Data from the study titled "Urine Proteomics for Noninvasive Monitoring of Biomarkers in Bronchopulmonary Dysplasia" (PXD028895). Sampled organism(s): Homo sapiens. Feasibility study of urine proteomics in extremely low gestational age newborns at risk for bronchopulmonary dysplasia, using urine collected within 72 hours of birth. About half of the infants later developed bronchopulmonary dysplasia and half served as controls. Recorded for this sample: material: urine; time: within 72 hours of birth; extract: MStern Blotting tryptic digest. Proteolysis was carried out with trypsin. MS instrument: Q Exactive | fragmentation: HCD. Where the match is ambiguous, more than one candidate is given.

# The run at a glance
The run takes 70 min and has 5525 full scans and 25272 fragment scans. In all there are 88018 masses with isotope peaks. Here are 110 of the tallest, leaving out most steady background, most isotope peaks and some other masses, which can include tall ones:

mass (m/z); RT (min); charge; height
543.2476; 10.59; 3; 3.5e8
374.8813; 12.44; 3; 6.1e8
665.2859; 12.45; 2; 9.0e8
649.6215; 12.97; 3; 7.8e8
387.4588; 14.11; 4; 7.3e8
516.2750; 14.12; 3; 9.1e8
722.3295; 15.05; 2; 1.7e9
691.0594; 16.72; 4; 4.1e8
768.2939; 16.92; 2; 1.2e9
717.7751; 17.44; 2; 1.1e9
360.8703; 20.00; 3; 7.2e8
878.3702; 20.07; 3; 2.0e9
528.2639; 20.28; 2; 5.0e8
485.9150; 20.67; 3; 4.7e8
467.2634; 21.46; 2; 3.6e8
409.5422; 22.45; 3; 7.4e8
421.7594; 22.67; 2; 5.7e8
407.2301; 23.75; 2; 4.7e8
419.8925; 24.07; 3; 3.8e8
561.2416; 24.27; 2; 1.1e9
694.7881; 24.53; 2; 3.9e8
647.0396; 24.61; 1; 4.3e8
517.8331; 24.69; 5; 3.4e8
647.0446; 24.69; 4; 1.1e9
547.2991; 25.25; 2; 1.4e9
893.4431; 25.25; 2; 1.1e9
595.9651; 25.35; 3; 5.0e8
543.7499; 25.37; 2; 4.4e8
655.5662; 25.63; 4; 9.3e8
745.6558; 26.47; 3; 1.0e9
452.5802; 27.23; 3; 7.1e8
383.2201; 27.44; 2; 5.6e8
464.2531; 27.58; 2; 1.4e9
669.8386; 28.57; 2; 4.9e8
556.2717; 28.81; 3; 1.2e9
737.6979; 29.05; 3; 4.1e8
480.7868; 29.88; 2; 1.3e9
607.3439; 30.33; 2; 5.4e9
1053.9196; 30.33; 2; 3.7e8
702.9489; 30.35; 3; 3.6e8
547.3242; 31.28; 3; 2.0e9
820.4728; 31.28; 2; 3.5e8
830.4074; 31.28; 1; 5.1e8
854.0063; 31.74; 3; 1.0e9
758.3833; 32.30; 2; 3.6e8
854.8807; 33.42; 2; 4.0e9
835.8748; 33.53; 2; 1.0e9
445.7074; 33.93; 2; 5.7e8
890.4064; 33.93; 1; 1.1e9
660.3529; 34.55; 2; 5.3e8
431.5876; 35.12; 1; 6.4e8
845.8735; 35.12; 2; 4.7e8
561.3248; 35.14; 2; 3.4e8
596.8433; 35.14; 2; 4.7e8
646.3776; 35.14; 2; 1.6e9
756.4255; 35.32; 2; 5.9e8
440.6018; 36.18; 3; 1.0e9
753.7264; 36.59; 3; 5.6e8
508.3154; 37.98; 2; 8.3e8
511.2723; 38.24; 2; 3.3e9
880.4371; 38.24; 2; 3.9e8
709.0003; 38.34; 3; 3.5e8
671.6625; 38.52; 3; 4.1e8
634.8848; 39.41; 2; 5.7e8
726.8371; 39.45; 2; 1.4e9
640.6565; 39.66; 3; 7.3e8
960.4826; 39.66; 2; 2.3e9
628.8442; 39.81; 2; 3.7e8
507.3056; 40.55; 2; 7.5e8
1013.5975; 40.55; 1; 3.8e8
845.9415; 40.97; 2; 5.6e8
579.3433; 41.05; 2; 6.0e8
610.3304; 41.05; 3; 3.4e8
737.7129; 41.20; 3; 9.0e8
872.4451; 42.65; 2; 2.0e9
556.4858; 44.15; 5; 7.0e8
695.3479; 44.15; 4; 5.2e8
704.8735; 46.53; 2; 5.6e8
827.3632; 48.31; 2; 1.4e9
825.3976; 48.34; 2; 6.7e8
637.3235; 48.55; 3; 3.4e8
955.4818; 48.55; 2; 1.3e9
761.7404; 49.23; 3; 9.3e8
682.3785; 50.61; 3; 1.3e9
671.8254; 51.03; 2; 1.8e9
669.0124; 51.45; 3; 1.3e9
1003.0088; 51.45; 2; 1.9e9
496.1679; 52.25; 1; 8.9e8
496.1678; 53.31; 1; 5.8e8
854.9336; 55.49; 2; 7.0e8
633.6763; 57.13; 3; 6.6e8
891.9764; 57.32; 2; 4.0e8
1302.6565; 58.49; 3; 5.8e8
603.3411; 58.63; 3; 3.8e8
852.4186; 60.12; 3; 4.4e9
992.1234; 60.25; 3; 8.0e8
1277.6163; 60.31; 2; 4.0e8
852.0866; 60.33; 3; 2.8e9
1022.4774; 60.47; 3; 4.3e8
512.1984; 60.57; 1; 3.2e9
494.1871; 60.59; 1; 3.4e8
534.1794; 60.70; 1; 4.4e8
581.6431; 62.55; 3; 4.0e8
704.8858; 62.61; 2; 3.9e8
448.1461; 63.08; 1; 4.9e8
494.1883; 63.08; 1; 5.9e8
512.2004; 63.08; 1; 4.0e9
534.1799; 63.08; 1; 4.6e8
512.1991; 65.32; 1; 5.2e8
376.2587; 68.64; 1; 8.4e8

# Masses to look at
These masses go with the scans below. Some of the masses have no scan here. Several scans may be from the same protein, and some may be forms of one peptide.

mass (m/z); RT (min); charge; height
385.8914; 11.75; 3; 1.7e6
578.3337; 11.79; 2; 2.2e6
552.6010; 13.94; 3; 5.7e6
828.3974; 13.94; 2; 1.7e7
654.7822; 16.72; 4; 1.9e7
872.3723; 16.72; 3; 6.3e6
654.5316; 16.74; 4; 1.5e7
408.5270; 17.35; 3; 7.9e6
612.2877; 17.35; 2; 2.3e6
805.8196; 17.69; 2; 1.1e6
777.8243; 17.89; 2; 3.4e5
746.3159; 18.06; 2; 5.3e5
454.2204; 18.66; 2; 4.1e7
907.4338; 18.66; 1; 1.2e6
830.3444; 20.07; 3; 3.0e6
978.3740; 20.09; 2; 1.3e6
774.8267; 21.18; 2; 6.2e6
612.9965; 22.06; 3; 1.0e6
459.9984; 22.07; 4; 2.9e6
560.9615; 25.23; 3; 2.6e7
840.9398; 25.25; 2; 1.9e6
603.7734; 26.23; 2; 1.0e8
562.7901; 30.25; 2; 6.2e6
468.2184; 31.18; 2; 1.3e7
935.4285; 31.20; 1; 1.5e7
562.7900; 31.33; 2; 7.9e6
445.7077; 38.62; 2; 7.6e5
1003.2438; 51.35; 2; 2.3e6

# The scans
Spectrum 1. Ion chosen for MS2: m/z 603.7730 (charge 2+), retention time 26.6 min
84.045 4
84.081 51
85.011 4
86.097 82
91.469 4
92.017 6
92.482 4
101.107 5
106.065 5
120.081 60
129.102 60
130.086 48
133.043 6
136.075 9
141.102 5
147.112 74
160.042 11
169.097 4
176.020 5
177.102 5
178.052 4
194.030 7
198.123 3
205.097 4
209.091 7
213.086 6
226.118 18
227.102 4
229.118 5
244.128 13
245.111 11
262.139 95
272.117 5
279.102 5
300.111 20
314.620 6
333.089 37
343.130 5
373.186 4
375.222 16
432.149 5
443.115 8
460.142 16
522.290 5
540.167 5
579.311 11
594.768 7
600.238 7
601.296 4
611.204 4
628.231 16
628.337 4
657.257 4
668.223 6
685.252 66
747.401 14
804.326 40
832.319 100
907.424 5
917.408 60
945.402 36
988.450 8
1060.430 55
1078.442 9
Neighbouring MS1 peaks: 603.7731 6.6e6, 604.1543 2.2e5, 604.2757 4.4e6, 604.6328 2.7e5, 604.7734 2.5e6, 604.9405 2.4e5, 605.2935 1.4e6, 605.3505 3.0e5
Possible sequences: {"C(pyrocam)RC(cam)PAGFIDK": "medium"}
Source protein: Protein delta homolog 1 (DLK1, P80370), if the peptide is right
Assigned peaks: b(7) = 832.319, y(2) = 262.139, immonium L/I = 86.097, y(1) = 147.112, b(6) = 685.252, y(1)-H2O = 129.102, a(8) = 917.408, immonium F = 120.081, b(9) = 1060.430, immonium K-NH3 = 84.081, y(1)-NH3 = 130.086, a(7) = 804.326, b(8) = 945.402, b(2) = 300.111, internal PAG = 226.118, b(5) = 628.231, y(3) = 375.222, b(3) = 460.142, y(7) = 747.401, y(2)-H2O = 244.128, y(2)-NH3 = 245.111, y(5) = 579.311, b(3)-NH3 = 443.115, a(5) = 600.238, p-H2O++ = 594.768, b(6)-NH3 = 668.223, immonium C(cam) = 133.043, b(5)++ = 314.620, b(4)-NH3 = 540.167, immonium K = 101.107, a(3) = 432.149, a(2) = 272.117, internal ID = 229.118, y(4) = 522.290, b(6)++ = 343.130, internal GF-CO = 177.102, internal PA-CO = 141.102, y(8) = 907.424, internal PA = 169.097, a(6) = 657.257, internal PAGFID = 601.296, b(5)-NH3 = 611.204, internal PAGF = 373.186, internal GF = 205.097

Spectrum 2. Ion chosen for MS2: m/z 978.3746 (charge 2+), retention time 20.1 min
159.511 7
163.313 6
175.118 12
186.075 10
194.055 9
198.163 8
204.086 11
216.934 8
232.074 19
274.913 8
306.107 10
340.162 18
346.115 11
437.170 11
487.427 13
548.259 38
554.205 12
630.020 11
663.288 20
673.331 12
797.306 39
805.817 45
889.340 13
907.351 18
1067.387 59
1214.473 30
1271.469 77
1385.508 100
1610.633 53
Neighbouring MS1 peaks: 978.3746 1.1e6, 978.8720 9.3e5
Possible sequences: {"AC(cam)NPQNGFC(cam)EDDNVC(cam)R": "high"}
Source protein: Protein delta homolog 1 (DLK1, P80370)
Assigned peaks: y(11) = 1385.508, y(10) = 1271.469, y(8) = 1067.387, y(13) = 1610.633, y(13)++ = 805.817, y(13)-NH3++ = 797.306, y(4) = 548.259, y(9) = 1214.473, y(5) = 663.288, b(2) = 232.074, y(7) = 907.351, internal NPQ = 340.162, y(7)-H2O = 889.340, y(1) = 175.118, b(5)-NH3 = 554.205, b(3) = 346.115

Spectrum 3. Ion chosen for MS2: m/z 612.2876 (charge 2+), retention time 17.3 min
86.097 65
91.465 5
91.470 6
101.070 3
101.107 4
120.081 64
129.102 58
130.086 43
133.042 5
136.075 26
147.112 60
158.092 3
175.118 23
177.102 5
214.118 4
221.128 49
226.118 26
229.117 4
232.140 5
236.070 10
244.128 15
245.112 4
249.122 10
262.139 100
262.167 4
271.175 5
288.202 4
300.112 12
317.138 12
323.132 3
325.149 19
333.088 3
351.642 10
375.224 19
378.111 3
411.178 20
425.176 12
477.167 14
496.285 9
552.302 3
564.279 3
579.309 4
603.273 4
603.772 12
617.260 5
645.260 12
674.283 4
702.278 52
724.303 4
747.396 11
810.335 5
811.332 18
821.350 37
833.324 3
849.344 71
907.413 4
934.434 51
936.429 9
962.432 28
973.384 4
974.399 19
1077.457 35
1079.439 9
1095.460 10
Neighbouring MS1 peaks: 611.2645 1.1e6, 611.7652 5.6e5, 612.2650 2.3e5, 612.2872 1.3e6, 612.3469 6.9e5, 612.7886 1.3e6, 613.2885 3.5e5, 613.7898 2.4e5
Possible sequences: {"C(cam)RC(cam)PAGFIDK": "high"}
Source protein: Protein delta homolog 1 (DLK1, P80370)
Assigned peaks: y(2) = 262.139, b(7) = 849.344, immonium L/I = 86.097, immonium F = 120.081, y(1) = 147.112, y(1)-H2O = 129.102, b(6) = 702.278, a(8) = 934.434, y(1)-NH3 = 130.086, a(7) = 821.350, b(9) = 1077.457, b(8) = 962.432, internal PAG = 226.118, y(3) = 375.224, y(2)-H2O = 244.128, b(3) = 477.167, b(5) = 645.260, b(7)++ = 425.176, b(2)-NH3 = 300.112, b(2) = 317.138, p-NH3++ = 603.772, y(7) = 747.396, b(6)++ = 351.642, a(5) = 617.260, a(1) = 133.042, p-H2O++ = 603.273, y(2)-NH3 = 245.112, internal ID = 229.117, y(5) = 579.309, a(6) = 674.283, immonium K = 101.107, b(5)++ = 323.132

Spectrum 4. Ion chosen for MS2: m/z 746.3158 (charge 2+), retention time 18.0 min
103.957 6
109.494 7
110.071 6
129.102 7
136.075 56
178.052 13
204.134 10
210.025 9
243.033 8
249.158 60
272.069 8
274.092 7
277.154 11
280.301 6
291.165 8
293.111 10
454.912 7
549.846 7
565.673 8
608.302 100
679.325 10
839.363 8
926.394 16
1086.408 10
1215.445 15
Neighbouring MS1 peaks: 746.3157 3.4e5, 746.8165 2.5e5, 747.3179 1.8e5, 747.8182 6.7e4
Possible sequences: {"LYEC(cam)SC(cam)APGYSGK": "high"}
Source protein: Protein delta homolog 1 (DLK1, P80370)
Assigned peaks: y(6) = 608.302, a(2) = 249.158, immonium Y = 136.075, y(9) = 926.394, b(2) = 277.154, internal YE = 293.111, y(2) = 204.134, y(3) = 291.165, y(8) = 839.363, y(1)-H2O = 129.102

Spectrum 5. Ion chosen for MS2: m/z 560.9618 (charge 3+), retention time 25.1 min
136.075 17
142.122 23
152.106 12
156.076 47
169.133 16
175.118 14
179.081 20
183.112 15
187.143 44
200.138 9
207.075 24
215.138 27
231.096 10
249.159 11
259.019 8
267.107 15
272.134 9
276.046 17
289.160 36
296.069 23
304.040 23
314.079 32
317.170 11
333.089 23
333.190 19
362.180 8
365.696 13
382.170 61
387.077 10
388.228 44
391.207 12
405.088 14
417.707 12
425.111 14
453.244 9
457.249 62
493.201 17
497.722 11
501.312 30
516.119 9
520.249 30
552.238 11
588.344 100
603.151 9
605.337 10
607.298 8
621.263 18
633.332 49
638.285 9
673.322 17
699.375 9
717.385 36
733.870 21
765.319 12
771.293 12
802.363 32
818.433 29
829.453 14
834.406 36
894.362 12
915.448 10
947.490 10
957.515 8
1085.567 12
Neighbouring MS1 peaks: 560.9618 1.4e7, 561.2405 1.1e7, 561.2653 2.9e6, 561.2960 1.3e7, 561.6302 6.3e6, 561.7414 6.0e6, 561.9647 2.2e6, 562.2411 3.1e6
Possible sequences: {"LTPGVHELPVQQPEH": "high"}
Source protein: Protein delta homolog 1 (DLK1, P80370)
Assigned peaks: y(3) = 382.170, internal PGVHEL = 633.332, y(1) = 156.076, a(2) = 187.143, y(7) = 834.406, internal PGVHE = 520.249, b(2) = 215.138, y(13)++ = 733.870, y(5)-NH3 = 621.263, y(4)-NH3 = 493.201, y(2)-H2O = 267.107, b(8)-H2O = 829.453, y(7)++ = 417.707, internal PGVH = 391.207, y(8) = 947.490, b(6) = 605.337, y(5) = 638.285, internal PVQQ = 453.244, y(10)++ = 607.298

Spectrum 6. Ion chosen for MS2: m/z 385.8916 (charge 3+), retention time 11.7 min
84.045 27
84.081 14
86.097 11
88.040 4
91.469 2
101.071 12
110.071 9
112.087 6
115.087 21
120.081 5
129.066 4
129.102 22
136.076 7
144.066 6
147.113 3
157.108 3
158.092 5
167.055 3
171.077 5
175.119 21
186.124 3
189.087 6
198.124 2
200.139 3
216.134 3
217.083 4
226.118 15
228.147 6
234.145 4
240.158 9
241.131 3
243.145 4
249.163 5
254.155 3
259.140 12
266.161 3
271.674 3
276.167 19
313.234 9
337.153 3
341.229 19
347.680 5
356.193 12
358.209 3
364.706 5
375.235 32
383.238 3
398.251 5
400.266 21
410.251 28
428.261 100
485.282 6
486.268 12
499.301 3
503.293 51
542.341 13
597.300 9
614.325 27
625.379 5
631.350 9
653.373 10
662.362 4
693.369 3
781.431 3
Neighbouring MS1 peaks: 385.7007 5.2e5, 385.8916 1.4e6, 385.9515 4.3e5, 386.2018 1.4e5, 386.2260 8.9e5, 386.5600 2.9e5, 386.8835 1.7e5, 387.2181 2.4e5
Possible sequences: {"RALSPQQVTR": "high"}
Source protein: Protein delta homolog 1 (DLK1, P80370)
Assigned peaks: b(4) = 428.261, y(4) = 503.293, y(3) = 375.235, b(4)-H2O = 410.251, y(5)-NH3 = 614.325, immonium Q-NH3 = 84.045, y(1) = 175.119, a(4) = 400.266, b(3) = 341.229, y(2) = 276.167, internal PQ = 226.118, y(6)-NH3++ = 356.193, immonium Q = 101.071, y(2)-NH3 = 259.140, y(4)-NH3 = 486.268, immonium L/I = 86.097, b(6) = 653.373, a(3) = 313.234, y(5) = 631.350, y(4)-H2O = 485.282, b(2) = 228.147, immonium R-NH3 = 112.087, y(6)++ = 364.706, a(6) = 625.379, y(1)-NH3 = 158.092, y(4)-H2O++ = 243.145, y(1)-H2O = 157.108, b(7) = 781.431, b(5)-H2O++ = 254.155, y(3)-NH3 = 358.209, internal PQ-CO = 198.124

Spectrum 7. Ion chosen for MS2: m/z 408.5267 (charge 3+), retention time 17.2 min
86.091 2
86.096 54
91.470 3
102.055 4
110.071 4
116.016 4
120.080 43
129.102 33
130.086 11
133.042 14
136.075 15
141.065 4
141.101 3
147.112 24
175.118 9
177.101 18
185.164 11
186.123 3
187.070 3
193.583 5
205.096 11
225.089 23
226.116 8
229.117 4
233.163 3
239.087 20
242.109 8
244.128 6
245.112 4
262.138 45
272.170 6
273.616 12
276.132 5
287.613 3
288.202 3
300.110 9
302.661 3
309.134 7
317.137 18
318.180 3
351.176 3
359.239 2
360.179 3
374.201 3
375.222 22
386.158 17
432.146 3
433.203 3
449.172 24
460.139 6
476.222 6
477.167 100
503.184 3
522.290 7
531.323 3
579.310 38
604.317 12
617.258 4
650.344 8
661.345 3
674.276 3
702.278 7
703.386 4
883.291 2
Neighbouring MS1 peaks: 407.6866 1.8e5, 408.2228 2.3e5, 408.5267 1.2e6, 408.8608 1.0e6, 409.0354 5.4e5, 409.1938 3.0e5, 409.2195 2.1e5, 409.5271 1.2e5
The same neutral mass as scan 3, in a different charge state and at about the same time. The peaks in common include that scan's b(2), b(3), b(6), y(1), y(2), y(3) and y(5).
Possible sequences: {"C(cam)RC(cam)PAGFIDK": "high"}
Source protein: Protein delta homolog 1 (DLK1, P80370)
Assigned peaks: b(3) = 477.167, immonium L/I = 86.096, y(2) = 262.138, immonium F = 120.080, y(5) = 579.310, y(1)-H2O = 129.102, y(1) = 147.112, a(3) = 449.172, y(3) = 375.222, b(3)++ = 239.087, internal GF-CO = 177.101, b(2) = 317.137, a(1) = 133.042, internal GF = 205.096, y(1)-NH3 = 130.086, b(2)-NH3 = 300.110, y(6) = 650.344, internal PAG = 226.116, b(6) = 702.278, y(4) = 522.290, y(2)-H2O = 244.128, b(3)-NH3 = 460.139, internal AGF = 276.132, internal ID = 229.117, y(2)-NH3 = 245.112, b(4)++ = 287.613, y(7)++ = 374.201, internal GFID = 433.203, internal GFI = 318.180

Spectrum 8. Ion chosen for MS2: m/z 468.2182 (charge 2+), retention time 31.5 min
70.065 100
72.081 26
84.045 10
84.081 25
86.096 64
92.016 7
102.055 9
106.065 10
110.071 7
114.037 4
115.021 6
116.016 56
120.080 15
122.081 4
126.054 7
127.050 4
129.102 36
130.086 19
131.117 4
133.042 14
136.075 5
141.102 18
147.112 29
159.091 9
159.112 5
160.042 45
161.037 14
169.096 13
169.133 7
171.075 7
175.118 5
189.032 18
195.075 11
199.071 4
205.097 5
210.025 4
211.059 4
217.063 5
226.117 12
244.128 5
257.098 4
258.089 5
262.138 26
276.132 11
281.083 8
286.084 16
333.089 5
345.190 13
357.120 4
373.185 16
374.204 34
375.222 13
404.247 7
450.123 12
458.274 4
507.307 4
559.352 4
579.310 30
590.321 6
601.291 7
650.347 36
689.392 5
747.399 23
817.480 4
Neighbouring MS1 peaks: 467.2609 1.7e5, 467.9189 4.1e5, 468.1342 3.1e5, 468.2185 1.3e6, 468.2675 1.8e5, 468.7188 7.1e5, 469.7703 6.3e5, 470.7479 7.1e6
Against scan 7, this peptide measures about 288.14 Da lighter. The peaks in common include scan 7's y(1), y(2), y(3), y(5), y(6) and y(7)++. Moved by the same mass: that scan's b(3) to 189.032 (b(1) here).
Possible sequences: {"(fo)-C(cam)PAGFIDK": "fairly high"}
Source protein: Protein delta homolog 1 (DLK1, P80370)
Assigned peaks: immonium P = 70.065, immonium L/I = 86.096, y(6) = 650.347, y(1)-H2O = 129.102, y(7)++ = 374.204, y(5) = 579.310, y(1) = 147.112, y(2) = 262.138, immonium K-NH3 = 84.081, y(7) = 747.399, y(1)-NH3 = 130.086, b(1) = 189.032, internal PA-CO = 141.102, internal PAGF = 373.185, b(2) = 286.084, immonium F = 120.080, immonium C(cam) = 133.042, a(1) = 161.037, y(3) = 375.222, internal PA = 169.096, internal PAG = 226.117, internal AGF = 276.132, internal PAGFID = 601.291, y(2)-H2O = 244.128, internal GF = 205.097, a(2) = 258.089, b(3) = 357.120

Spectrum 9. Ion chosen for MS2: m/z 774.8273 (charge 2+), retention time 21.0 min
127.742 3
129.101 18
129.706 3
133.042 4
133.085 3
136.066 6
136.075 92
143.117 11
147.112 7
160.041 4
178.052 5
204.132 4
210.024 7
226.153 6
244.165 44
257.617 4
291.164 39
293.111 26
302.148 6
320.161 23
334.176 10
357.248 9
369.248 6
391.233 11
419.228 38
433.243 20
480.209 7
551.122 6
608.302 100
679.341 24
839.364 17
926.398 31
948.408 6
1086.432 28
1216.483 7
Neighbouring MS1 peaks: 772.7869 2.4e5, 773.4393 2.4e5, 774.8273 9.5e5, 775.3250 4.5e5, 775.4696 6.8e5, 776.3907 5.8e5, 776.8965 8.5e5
Against scan 4, this peptide measures about 57.02 Da heavier. Shared peaks include scan 4's y(2), y(3), y(6), y(8) and y(9). Shifted by that mass: that scan's b(2) to 334.176 (b(3) here).
Possible sequences: {"GLYEC(cam)SC(cam)APGYSGK": "high"}
Source protein: Protein delta homolog 1 (DLK1, P80370)
Assigned peaks: y(6) = 608.302, immonium Y = 136.075, y(3) = 291.164, y(9) = 926.398, y(10) = 1086.432, internal YE = 293.111, y(7) = 679.341, y(1)-H2O = 129.101, y(8) = 839.364, a(2) = 143.117, b(3) = 334.176, y(1) = 147.112, y(2) = 204.132, immonium C(cam) = 133.042

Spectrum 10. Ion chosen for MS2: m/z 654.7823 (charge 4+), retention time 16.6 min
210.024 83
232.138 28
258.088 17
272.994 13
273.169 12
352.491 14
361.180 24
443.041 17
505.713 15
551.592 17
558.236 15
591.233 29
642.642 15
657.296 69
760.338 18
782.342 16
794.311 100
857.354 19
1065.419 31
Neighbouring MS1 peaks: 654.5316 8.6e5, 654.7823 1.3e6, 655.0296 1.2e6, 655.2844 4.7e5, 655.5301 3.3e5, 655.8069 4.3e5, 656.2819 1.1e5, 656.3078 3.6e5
Possible sequences: {"KDGPC(cam)VINGSPC(cam)QHGGTC(cam)VDDEGR as its M+1 isotope": "fairly high"}
Source protein: Protein delta homolog 1 (DLK1, P80370)
Assigned peaks: y(14)++ = 794.311, b(6) = 657.296, y(10) = 1065.419, y(5) = 591.233, y(2) = 232.138, y(3) = 361.180, internal PC(cam) = 258.088, b(5) = 558.236

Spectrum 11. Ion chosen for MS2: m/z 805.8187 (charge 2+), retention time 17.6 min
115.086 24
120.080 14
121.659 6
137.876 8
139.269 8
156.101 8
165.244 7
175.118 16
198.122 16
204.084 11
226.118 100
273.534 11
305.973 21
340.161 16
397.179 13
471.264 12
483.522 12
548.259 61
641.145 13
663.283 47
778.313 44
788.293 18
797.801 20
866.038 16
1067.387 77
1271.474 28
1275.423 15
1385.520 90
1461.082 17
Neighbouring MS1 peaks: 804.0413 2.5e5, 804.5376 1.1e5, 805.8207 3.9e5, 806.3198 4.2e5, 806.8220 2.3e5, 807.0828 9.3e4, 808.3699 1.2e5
Relative to scan 2, this peptide measures about 345.11 Da lighter. Shared peaks include scan 2's y(1), y(4), y(5), y(8), y(10) and y(11).
Possible sequences: {"PQNGFC(cam)EDDNVC(cam)R": "high"}
Source protein: Protein delta homolog 1 (DLK1, P80370)
Assigned peaks: b(2) = 226.118, y(11) = 1385.520, y(8) = 1067.387, y(4) = 548.259, y(5) = 663.283, y(6) = 778.313, y(10) = 1271.474, y(1) = 175.118, a(2) = 198.122, b(3) = 340.161, immonium F = 120.080, b(4) = 397.179

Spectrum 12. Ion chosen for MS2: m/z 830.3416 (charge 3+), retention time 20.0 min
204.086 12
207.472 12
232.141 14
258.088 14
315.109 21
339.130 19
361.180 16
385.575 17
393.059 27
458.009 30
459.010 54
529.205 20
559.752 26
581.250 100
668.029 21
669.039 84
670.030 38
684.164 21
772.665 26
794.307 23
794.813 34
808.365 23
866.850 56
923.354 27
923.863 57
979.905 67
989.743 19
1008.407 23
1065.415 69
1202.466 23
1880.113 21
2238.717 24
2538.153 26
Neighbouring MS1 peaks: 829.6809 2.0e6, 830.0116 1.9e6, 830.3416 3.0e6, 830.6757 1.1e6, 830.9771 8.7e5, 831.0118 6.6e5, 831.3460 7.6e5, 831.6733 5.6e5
Possible sequences: {"DGPC(cam)VINGSPC(cam)QHGGTC(cam)VDDEGR as its M+2 isotope": "fairly high"}
Source protein: Protein delta homolog 1 (DLK1, P80370)
Assigned peaks: y(10) = 1065.415, y(18)++ = 979.905, y(17)++ M+1 = 923.863, y(14)++ M+1 = 794.813, y(17)++ = 923.354, y(11) = 1202.466, y(9) = 1008.407, y(14)++ = 794.307, internal GPC(cam) = 315.109, b(5) = 529.205, y(3) = 361.180, y(2) = 232.141

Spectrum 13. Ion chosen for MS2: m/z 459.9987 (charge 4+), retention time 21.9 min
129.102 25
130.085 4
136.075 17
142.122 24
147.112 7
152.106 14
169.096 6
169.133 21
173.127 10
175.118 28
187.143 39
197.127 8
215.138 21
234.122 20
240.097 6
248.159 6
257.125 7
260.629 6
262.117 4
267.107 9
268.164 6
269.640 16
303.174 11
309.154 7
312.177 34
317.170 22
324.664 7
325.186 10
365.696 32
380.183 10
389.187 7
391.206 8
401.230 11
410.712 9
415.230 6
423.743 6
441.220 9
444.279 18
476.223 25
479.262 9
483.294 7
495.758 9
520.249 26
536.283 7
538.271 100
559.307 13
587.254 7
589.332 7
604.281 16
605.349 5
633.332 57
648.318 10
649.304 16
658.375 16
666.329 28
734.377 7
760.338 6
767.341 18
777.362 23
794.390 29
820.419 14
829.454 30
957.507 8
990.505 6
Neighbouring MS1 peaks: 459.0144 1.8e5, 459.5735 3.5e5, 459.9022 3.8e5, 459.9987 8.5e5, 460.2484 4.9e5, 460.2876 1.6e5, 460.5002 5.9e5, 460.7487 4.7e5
Against scan 5, this peptide measures about 156.10 Da heavier. Recurring here: that scan's b(2). Moved by the same mass, divided by the ion's charge: scan 5's y(1) to 312.177 (y(2) here), y(3) to 538.271 (y(4) here), y(5) to 794.390 (y(6) here), y(7) to 990.505 (y(8) here), y(7)++ to 495.758 (y(8)++ here).
Possible sequences: {"LTPGVHELPVQQPEHR": "high"}
Source protein: Protein delta homolog 1 (DLK1, P80370)
Assigned peaks: y(4) = 538.271, internal PGVHEL = 633.332, a(2) = 187.143, y(2) = 312.177, b(8)-H2O = 829.454, y(6) = 794.390, y(1) = 175.118, y(5) = 666.329, internal PGVHE = 520.249, y(6)-NH3 = 777.362, b(2) = 215.138, y(4)++ = 269.640, y(5)-NH3 = 649.304, b(6)++ = 303.174, y(5)-H2O = 648.318, internal PVQ = 325.186, y(8)++ = 495.758, internal VHEL = 479.262, y(3) = 441.220, internal HE = 267.107, internal PGVH = 391.206, b(2)-H2O = 197.127, y(6)-NH3++ = 389.187, b(7) = 734.377, y(5)-H2O++ = 324.664, internal QQ = 257.125, y(8) = 990.505, b(8)-H2O++ = 415.230
Apparently also in the isolation window: SKPAVQYQWDR, 3+, precursor 459.90. Ions: y(3) = 476.223, b(5) = 483.294, y(4) = 604.281, y(5) = 767.341

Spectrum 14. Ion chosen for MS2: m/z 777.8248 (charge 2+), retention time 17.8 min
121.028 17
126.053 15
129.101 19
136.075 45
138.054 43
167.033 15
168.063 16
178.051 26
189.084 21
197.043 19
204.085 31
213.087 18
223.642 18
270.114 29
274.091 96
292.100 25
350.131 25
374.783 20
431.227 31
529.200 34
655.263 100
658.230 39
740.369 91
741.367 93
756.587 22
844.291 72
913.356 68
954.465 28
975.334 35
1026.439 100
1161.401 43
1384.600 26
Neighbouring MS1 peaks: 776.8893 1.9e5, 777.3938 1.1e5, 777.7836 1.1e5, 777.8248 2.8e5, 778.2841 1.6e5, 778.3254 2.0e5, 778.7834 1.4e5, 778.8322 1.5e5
Possible sequences: {"DGPC(cam)VINGSPC(cam)QHGG": "fairly high"}
Source protein: Protein delta homolog 1 (DLK1, P80370)
Assigned peaks: y(6) = 655.263, y(10) = 1026.439, y(9) = 913.356, b(5) = 529.200, y(3) = 270.114

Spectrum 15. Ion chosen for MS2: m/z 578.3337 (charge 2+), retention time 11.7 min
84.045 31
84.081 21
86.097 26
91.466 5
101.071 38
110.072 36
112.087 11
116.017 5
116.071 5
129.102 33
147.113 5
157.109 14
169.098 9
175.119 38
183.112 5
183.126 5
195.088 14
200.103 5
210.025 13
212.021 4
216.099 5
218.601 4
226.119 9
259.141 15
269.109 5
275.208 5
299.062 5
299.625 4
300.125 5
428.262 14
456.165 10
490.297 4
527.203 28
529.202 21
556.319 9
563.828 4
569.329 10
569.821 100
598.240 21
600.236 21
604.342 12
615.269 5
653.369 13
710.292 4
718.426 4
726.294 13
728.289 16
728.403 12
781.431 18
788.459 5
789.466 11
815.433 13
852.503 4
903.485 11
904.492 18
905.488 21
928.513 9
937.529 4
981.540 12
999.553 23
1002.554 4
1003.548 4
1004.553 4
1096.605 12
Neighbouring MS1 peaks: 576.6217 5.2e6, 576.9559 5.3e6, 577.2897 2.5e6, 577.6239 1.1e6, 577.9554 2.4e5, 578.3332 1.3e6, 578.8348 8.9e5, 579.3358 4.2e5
Same neutral mass as scan 6, in a different charge state and at about the same time. Recurring here: scan 6's b(4), b(6), b(7) and y(1).
Possible sequences: {"RALSPQQVTR": "high"}
Source protein: Protein delta homolog 1 (DLK1, P80370)
Assigned peaks: p-NH3++ = 569.821, immonium Q = 101.071, y(1) = 175.119, immonium Q-NH3 = 84.045, immonium L/I = 86.097, y(9) = 999.553, b(7) = 781.431, y(2)-NH3 = 259.141, b(4) = 428.262, y(1)-H2O = 157.109, y(7) = 815.433, b(6) = 653.369, b(9) = 981.540, y(6) = 728.403, immonium R-NH3 = 112.087, p-H2O++ = 569.329, y(8) = 928.513

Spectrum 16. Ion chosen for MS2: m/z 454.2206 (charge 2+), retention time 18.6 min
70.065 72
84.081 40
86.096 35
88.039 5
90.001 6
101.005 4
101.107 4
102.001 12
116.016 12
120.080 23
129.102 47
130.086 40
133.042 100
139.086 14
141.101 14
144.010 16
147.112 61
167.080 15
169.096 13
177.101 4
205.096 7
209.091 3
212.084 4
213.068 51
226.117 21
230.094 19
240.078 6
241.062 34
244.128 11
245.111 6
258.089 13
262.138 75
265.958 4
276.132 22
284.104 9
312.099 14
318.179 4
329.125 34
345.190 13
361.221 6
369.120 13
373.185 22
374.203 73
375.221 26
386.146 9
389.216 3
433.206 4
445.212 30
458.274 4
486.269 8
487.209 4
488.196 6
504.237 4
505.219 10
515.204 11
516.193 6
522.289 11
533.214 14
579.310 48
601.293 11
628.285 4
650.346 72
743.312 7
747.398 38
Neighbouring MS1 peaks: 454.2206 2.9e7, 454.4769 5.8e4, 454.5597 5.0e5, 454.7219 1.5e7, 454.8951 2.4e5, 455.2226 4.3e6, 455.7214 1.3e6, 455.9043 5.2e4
Compared with scan 8, the neutral mass is about 28.00 Da lighter. Shared peaks include that scan's y(1), y(2), y(3), y(5), y(6), y(7) and y(7)++. Shifted by that mass: scan 8's b(2) to 258.089, b(3) to 329.125.
Possible sequences: {"C(cam)PAGFIDK": "high"}
Source protein: Protein delta homolog 1 (DLK1, P80370)
Assigned peaks: a(1) = 133.042, y(2) = 262.138, y(7)++ = 374.203, immonium P = 70.065, y(6) = 650.346, y(1) = 147.112, y(5) = 579.310, y(1)-H2O = 129.102, y(1)-NH3 = 130.086, immonium K-NH3 = 84.081, y(7) = 747.398, immonium L/I = 86.096, b(3) = 329.125, p-H2O++ = 445.212, y(3) = 375.221, immonium F = 120.080, internal AGF = 276.132, internal PAGF = 373.185, internal PAG = 226.117, a(2) = 230.094, internal PA-CO = 141.101, b(5) = 533.214, internal PA = 169.096, b(2) = 258.089, b(5)-H2O = 515.204, internal PAGFID = 601.293, y(4) = 522.289, y(2)-H2O = 244.128, a(5) = 505.219, b(4) = 386.146, internal PAGFI = 486.269, internal GF = 205.096, b(7)-H2O = 743.312, b(2)-H2O = 240.078, y(2)-NH3 = 245.111, immonium D = 88.039, immonium K = 101.107, internal GF-CO = 177.101, internal GFID = 433.206, b(6)-H2O = 628.285, internal GFI = 318.179, internal AGFI = 389.216

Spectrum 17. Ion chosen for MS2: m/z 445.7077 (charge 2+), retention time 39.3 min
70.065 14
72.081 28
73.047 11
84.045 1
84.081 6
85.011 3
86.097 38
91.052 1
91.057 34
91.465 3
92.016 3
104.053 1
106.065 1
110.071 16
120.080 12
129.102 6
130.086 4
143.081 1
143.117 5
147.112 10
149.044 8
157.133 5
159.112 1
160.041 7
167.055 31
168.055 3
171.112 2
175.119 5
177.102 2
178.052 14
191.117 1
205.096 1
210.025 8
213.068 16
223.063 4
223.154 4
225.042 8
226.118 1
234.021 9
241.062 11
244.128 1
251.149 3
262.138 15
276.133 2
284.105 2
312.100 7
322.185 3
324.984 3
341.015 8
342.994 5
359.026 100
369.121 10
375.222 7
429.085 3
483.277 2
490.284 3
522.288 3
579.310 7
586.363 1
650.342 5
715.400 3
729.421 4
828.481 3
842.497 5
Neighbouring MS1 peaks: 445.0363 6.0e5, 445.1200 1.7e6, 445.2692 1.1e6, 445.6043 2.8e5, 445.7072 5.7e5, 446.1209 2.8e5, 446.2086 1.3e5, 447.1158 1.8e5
Compared with scan 16, this peptide measures about 17.03 Da lighter. Shared peaks include that scan's y(1), y(2), y(3), y(4), y(5) and y(6). Moved by the same mass: that scan's b(2) to 241.062, b(3) to 312.100, b(4) to 369.121.
Possible sequences: {"C(pyrocam)PAGFIDK": "medium"}
Source protein: Protein delta homolog 1 (DLK1, P80370), if the peptide is right
Assigned peaks: immonium L/I = 86.097, a(2) = 213.068, y(2) = 262.138, immonium P = 70.065, immonium F = 120.080, b(2) = 241.062, y(1) = 147.112, b(4) = 369.121, y(5) = 579.310, y(3) = 375.222, b(3) = 312.100, immonium K-NH3 = 84.081, y(1)-H2O = 129.102, y(6) = 650.342, y(1)-NH3 = 130.086, y(4) = 522.288, internal AGF = 276.133, a(3) = 284.105, y(2)-H2O = 244.128, internal PAG = 226.118

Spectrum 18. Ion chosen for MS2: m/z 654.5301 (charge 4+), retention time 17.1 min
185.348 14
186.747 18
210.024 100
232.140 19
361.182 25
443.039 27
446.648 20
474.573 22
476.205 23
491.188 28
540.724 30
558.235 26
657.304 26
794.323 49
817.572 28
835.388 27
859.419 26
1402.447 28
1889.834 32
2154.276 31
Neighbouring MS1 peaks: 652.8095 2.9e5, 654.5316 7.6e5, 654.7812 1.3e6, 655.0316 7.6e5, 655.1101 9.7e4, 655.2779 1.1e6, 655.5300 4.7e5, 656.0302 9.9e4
Possible sequences: {"KDGPC(cam)VINGSPC(cam)QHGGTC(cam)VDDEGR": "fairly high"}
Source protein: Protein delta homolog 1 (DLK1, P80370)
Assigned peaks: y(14)++ = 794.323, b(6) = 657.304, b(5) = 558.235, y(3) = 361.182, y(4) = 476.205, y(2) = 232.140

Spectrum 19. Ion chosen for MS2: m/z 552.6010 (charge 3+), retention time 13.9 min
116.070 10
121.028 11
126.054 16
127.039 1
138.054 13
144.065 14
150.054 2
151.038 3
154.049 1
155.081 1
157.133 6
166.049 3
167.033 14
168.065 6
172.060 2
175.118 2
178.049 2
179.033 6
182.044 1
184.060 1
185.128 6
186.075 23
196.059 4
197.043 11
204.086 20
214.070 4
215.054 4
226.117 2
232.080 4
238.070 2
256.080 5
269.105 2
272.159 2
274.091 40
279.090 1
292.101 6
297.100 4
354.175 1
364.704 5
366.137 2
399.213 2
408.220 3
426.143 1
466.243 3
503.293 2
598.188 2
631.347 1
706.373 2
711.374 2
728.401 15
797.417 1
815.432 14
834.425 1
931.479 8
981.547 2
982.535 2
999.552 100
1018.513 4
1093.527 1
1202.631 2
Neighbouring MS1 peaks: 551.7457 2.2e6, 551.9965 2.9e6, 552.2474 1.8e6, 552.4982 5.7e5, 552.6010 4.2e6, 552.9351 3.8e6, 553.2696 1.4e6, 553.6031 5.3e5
Possible sequences: {"ALSPQQVTR with O-linked sugar of composition HexNAc1Hex1NeuAc1 (+656.228 Da) (unlocalised)": "fairly high"}
Source protein: Protein delta homolog 1 (DLK1, P80370)
Assigned peaks: Y0 = 999.552, NeuAc-H2O = 274.091, HexNAc-H2O = 186.075, HexNAc = 204.086, y(6) = 728.401, y(7) = 815.432, HexNAc fragment = 144.065, HexNAc fragment = 138.054, NeuAc = 292.101, HexNAc-2H2O = 168.065, a(2) = 157.133, b(2) = 185.128, y(6)++ = 364.704, y(7)++ = 408.220, b(3) = 272.159, Y1 = 1202.631, y(1) = 175.118, HexHexNAc = 366.137, y(6)-NH3 = 711.374, y(4) = 503.293, internal PQ = 226.117, y(7)-H2O++ = 399.213, y(7)-H2O = 797.417, y(5) = 631.347, internal PQQ = 354.175

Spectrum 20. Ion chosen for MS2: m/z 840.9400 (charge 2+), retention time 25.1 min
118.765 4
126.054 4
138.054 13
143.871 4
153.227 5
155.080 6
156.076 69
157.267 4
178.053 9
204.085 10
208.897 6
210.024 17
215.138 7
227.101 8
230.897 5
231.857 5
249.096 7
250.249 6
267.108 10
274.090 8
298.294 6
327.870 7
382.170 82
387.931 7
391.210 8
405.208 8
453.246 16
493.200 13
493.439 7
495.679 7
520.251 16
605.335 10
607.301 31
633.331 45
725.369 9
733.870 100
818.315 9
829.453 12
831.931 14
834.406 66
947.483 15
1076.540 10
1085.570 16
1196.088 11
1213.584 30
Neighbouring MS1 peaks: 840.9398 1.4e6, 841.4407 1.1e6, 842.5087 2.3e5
The same neutral mass as scan 5, in a different charge state and at about the same time. Shared peaks include scan 5's b(2), b(6), y(1), y(3), y(7), y(8), y(10)++ and y(13)++.
Possible sequences: {"LTPGVHELPVQQPEH": "high"}
Source protein: Protein delta homolog 1 (DLK1, P80370)
Assigned peaks: y(13)++ = 733.870, y(3) = 382.170, y(1) = 156.076, y(7) = 834.406, internal PGVHEL = 633.331, y(10)++ = 607.301, y(10) = 1213.584, internal PGVHE = 520.251, internal PVQQ = 453.246, y(8) = 947.483, p-H2O++ = 831.931, y(4)-NH3 = 493.200, b(8)-H2O = 829.453, y(2)-H2O = 267.108, y(9) = 1076.540, b(6) = 605.335, y(13)-NH3++ = 725.369, internal PE = 227.101, b(2) = 215.138, internal PG = 155.080

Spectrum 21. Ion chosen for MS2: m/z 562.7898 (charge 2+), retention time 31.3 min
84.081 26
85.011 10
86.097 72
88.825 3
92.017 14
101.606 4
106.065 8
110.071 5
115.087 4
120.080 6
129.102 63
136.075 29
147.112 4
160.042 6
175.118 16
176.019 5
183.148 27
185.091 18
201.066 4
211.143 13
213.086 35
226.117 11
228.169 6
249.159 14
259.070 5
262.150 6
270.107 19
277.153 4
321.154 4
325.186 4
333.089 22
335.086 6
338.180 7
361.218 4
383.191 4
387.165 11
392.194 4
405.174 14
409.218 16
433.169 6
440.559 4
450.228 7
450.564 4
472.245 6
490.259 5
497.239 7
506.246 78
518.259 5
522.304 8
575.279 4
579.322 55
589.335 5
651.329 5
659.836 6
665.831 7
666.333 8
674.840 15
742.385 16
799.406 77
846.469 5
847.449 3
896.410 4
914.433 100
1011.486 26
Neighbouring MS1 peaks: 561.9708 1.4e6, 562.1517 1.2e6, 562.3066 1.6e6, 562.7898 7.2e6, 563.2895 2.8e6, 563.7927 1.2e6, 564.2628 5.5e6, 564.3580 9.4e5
Possible sequences: {"LPS(fo)GYGLAYR": "fairly high"}
Source protein: Protein delta homolog 1 (DLK1, P80370)
Assigned peaks: y(8) = 914.433, y(9)++ = 506.246, y(7) = 799.406, immonium L/I = 86.097, y(5) = 579.322, internal PS(fo) = 213.086, immonium Y = 136.075, a(2) = 183.148, y(9) = 1011.486, internal PS(fo)G = 270.107, internal PS(fo)-CO = 185.091, y(1) = 175.118, y(6) = 742.385, y(3) = 409.218, b(2) = 211.143, y(4) = 522.304, y(9)-H2O++ = 497.239, y(2) = 338.180, internal PS(fo)GY = 433.169, y(3)-NH3 = 392.194, b(4) = 383.191, y(2)-NH3 = 321.154

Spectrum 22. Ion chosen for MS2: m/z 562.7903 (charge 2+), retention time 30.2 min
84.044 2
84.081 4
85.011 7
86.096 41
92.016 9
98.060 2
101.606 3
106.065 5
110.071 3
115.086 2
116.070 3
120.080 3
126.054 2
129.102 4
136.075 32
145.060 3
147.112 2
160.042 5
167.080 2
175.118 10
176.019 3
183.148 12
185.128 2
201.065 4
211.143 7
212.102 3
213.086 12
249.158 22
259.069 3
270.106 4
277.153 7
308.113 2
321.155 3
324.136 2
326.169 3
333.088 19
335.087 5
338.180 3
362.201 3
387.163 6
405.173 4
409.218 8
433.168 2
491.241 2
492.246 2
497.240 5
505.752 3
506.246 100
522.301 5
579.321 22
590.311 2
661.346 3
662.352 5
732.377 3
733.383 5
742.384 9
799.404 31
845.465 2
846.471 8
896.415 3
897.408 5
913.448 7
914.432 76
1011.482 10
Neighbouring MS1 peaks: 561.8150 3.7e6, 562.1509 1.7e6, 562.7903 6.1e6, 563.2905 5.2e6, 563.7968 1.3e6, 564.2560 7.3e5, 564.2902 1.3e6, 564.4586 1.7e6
The same precursor as scan 21. The peaks in common include that scan's y(3), y(4), y(5), y(6), y(7), y(8), y(9) and y(9)++.
Possible sequences: {"LPS(fo)GYGLAYR": "fairly high"}
Source protein: Protein delta homolog 1 (DLK1, P80370)
Assigned peaks: y(9)++ = 506.246, y(8) = 914.432, immonium L/I = 86.096, immonium Y = 136.075, y(7) = 799.404, y(5) = 579.321, internal PS(fo) = 213.086, a(2) = 183.148, y(1) = 175.118, y(9) = 1011.482, y(6) = 742.384, y(3) = 409.218, b(2) = 211.143, y(8)-NH3 = 897.408, y(9)-H2O++ = 497.240, y(4) = 522.301, internal PS(fo)G = 270.106, y(8)-H2O = 896.415, y(2)-NH3 = 321.155, y(2) = 338.180, b(3) = 326.169, internal LA = 185.128, internal PS(fo)GY = 433.168

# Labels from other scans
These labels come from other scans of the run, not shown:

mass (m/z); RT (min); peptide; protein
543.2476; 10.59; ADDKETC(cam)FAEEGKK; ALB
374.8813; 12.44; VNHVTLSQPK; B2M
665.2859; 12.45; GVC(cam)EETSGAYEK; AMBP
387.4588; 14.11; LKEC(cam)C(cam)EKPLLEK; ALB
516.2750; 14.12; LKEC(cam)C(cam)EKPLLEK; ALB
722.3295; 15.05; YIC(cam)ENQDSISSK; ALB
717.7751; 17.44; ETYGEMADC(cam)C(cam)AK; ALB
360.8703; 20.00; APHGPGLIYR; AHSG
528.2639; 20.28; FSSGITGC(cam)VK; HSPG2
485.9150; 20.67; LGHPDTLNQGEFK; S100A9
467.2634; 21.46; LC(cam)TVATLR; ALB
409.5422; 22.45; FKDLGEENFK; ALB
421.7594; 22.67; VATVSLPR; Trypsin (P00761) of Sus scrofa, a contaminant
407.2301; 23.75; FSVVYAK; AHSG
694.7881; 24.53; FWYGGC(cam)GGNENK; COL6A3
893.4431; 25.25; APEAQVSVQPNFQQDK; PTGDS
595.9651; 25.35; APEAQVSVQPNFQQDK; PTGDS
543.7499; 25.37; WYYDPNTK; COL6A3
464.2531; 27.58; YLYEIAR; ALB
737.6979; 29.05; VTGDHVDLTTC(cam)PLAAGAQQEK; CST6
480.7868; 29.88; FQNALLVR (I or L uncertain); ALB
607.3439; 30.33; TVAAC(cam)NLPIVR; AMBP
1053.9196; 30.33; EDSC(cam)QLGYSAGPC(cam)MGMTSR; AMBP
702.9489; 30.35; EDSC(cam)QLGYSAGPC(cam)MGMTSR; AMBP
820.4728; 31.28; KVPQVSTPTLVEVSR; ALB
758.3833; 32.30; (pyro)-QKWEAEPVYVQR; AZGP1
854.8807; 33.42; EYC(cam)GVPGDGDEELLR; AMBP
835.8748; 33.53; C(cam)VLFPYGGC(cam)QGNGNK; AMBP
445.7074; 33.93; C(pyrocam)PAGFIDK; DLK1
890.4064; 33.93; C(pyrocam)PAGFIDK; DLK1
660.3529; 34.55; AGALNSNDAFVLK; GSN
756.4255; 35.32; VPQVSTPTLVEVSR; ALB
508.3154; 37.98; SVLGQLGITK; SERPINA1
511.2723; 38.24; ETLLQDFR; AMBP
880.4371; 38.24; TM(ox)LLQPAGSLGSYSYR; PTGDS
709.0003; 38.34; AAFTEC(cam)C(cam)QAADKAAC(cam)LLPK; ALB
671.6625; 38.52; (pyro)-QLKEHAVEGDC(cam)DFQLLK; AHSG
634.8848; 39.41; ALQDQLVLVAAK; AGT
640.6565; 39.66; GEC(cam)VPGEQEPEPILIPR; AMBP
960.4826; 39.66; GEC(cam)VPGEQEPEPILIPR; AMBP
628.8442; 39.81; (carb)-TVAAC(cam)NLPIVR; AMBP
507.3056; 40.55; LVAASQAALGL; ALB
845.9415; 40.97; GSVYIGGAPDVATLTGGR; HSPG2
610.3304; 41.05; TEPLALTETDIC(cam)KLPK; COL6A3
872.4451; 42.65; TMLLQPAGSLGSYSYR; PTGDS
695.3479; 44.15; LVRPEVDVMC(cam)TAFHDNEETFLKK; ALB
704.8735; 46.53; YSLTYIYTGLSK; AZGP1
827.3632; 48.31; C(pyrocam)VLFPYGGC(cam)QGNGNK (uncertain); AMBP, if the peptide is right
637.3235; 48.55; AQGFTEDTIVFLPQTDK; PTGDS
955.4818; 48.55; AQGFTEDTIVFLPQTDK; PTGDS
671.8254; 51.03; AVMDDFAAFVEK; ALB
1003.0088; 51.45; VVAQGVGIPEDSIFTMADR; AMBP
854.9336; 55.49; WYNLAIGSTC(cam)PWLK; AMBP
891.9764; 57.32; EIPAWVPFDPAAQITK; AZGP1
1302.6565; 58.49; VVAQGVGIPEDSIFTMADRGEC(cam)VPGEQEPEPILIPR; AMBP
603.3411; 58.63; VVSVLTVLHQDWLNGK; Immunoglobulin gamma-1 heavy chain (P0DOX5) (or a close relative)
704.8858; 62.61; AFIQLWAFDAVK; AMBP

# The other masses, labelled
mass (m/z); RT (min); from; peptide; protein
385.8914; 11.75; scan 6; RALSPQQVTR; DLK1
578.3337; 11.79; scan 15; RALSPQQVTR; DLK1
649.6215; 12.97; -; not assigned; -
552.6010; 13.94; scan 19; ALSPQQVTR and O-linked sugar of composition HexNAc1Hex1NeuAc1 (+656.228 Da), position not fixed by the fragments; DLK1
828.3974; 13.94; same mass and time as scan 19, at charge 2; ALSPQQVTR with O-linked sugar of composition HexNAc1Hex1NeuAc1 (+656.228 Da); the site is not settled; DLK1
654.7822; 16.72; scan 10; KDGPC(cam)VINGSPC(cam)QHGGTC(cam)VDDEGR as its M+1 isotope; DLK1
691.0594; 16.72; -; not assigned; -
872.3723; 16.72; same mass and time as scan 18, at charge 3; KDGPC(cam)VINGSPC(cam)QHGGTC(cam)VDDEGR; DLK1
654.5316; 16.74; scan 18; KDGPC(cam)VINGSPC(cam)QHGGTC(cam)VDDEGR; DLK1
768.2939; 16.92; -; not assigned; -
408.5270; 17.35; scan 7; C(cam)RC(cam)PAGFIDK; DLK1
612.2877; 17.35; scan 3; C(cam)RC(cam)PAGFIDK; DLK1
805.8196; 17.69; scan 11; PQNGFC(cam)EDDNVC(cam)R; DLK1
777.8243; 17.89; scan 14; DGPC(cam)VINGSPC(cam)QHGG; DLK1
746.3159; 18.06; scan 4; LYEC(cam)SC(cam)APGYSGK; DLK1
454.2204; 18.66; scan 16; C(cam)PAGFIDK; DLK1
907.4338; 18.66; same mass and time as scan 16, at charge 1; C(cam)PAGFIDK; DLK1
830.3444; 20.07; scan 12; DGPC(cam)VINGSPC(cam)QHGGTC(cam)VDDEGR as its M+2 isotope; DLK1
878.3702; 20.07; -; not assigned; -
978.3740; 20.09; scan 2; AC(cam)NPQNGFC(cam)EDDNVC(cam)R; DLK1
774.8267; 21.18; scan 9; GLYEC(cam)SC(cam)APGYSGK; DLK1
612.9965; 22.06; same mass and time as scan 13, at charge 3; LTPGVHELPVQQPEHR; DLK1
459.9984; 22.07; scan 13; LTPGVHELPVQQPEHR; DLK1
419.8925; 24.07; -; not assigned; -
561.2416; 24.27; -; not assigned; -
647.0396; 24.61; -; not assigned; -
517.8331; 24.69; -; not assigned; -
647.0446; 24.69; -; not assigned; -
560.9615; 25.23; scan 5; LTPGVHELPVQQPEH; DLK1
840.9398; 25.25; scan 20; LTPGVHELPVQQPEH; DLK1
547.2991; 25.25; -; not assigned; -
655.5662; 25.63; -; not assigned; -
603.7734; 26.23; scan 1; C(pyrocam)RC(cam)PAGFIDK (uncertain); DLK1, if the peptide is right
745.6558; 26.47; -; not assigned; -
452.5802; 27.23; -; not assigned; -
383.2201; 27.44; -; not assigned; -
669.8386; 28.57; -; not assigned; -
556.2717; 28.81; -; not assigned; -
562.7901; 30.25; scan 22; LPS(fo)GYGLAYR; DLK1
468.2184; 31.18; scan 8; (fo)-C(cam)PAGFIDK; DLK1
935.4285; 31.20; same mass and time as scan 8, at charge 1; (fo)-C(cam)PAGFIDK; DLK1
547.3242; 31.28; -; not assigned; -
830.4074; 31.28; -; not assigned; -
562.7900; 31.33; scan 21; LPS(fo)GYGLAYR; DLK1
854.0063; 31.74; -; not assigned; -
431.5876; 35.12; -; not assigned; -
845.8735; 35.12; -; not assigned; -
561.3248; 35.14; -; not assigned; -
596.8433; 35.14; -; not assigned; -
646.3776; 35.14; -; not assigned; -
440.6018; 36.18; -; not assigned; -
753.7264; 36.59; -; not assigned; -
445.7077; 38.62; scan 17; C(pyrocam)PAGFIDK (uncertain); DLK1, if the peptide is right
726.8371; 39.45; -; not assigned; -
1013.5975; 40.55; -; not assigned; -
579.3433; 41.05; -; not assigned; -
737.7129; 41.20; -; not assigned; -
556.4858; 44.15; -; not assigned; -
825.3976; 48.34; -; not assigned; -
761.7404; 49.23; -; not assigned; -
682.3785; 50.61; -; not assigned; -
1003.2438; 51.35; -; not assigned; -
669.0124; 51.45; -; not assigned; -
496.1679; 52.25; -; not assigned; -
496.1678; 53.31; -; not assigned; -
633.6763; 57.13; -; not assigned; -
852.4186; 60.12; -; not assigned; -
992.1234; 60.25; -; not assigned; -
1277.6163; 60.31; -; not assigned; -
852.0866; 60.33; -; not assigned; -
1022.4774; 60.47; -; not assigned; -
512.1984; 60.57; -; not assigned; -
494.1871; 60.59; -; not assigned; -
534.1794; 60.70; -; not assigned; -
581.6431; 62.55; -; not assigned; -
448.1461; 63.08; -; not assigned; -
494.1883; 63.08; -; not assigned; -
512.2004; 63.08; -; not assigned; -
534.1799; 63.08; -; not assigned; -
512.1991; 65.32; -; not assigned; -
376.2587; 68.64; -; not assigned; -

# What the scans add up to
- Scans 2, 3, 4, 5, 6, 7, 8, 9, 10, 11, 12, 13, 14, 15, 16, 18, 19, 20, 21 and 22: 14 peptides of Protein delta homolog 1 (DLK1, P80370). These scans cover residues 29-44, 109-122, 127-150, 194-203 and 248-283 of its 383 residues. Scans 1 and 17 may belong here too.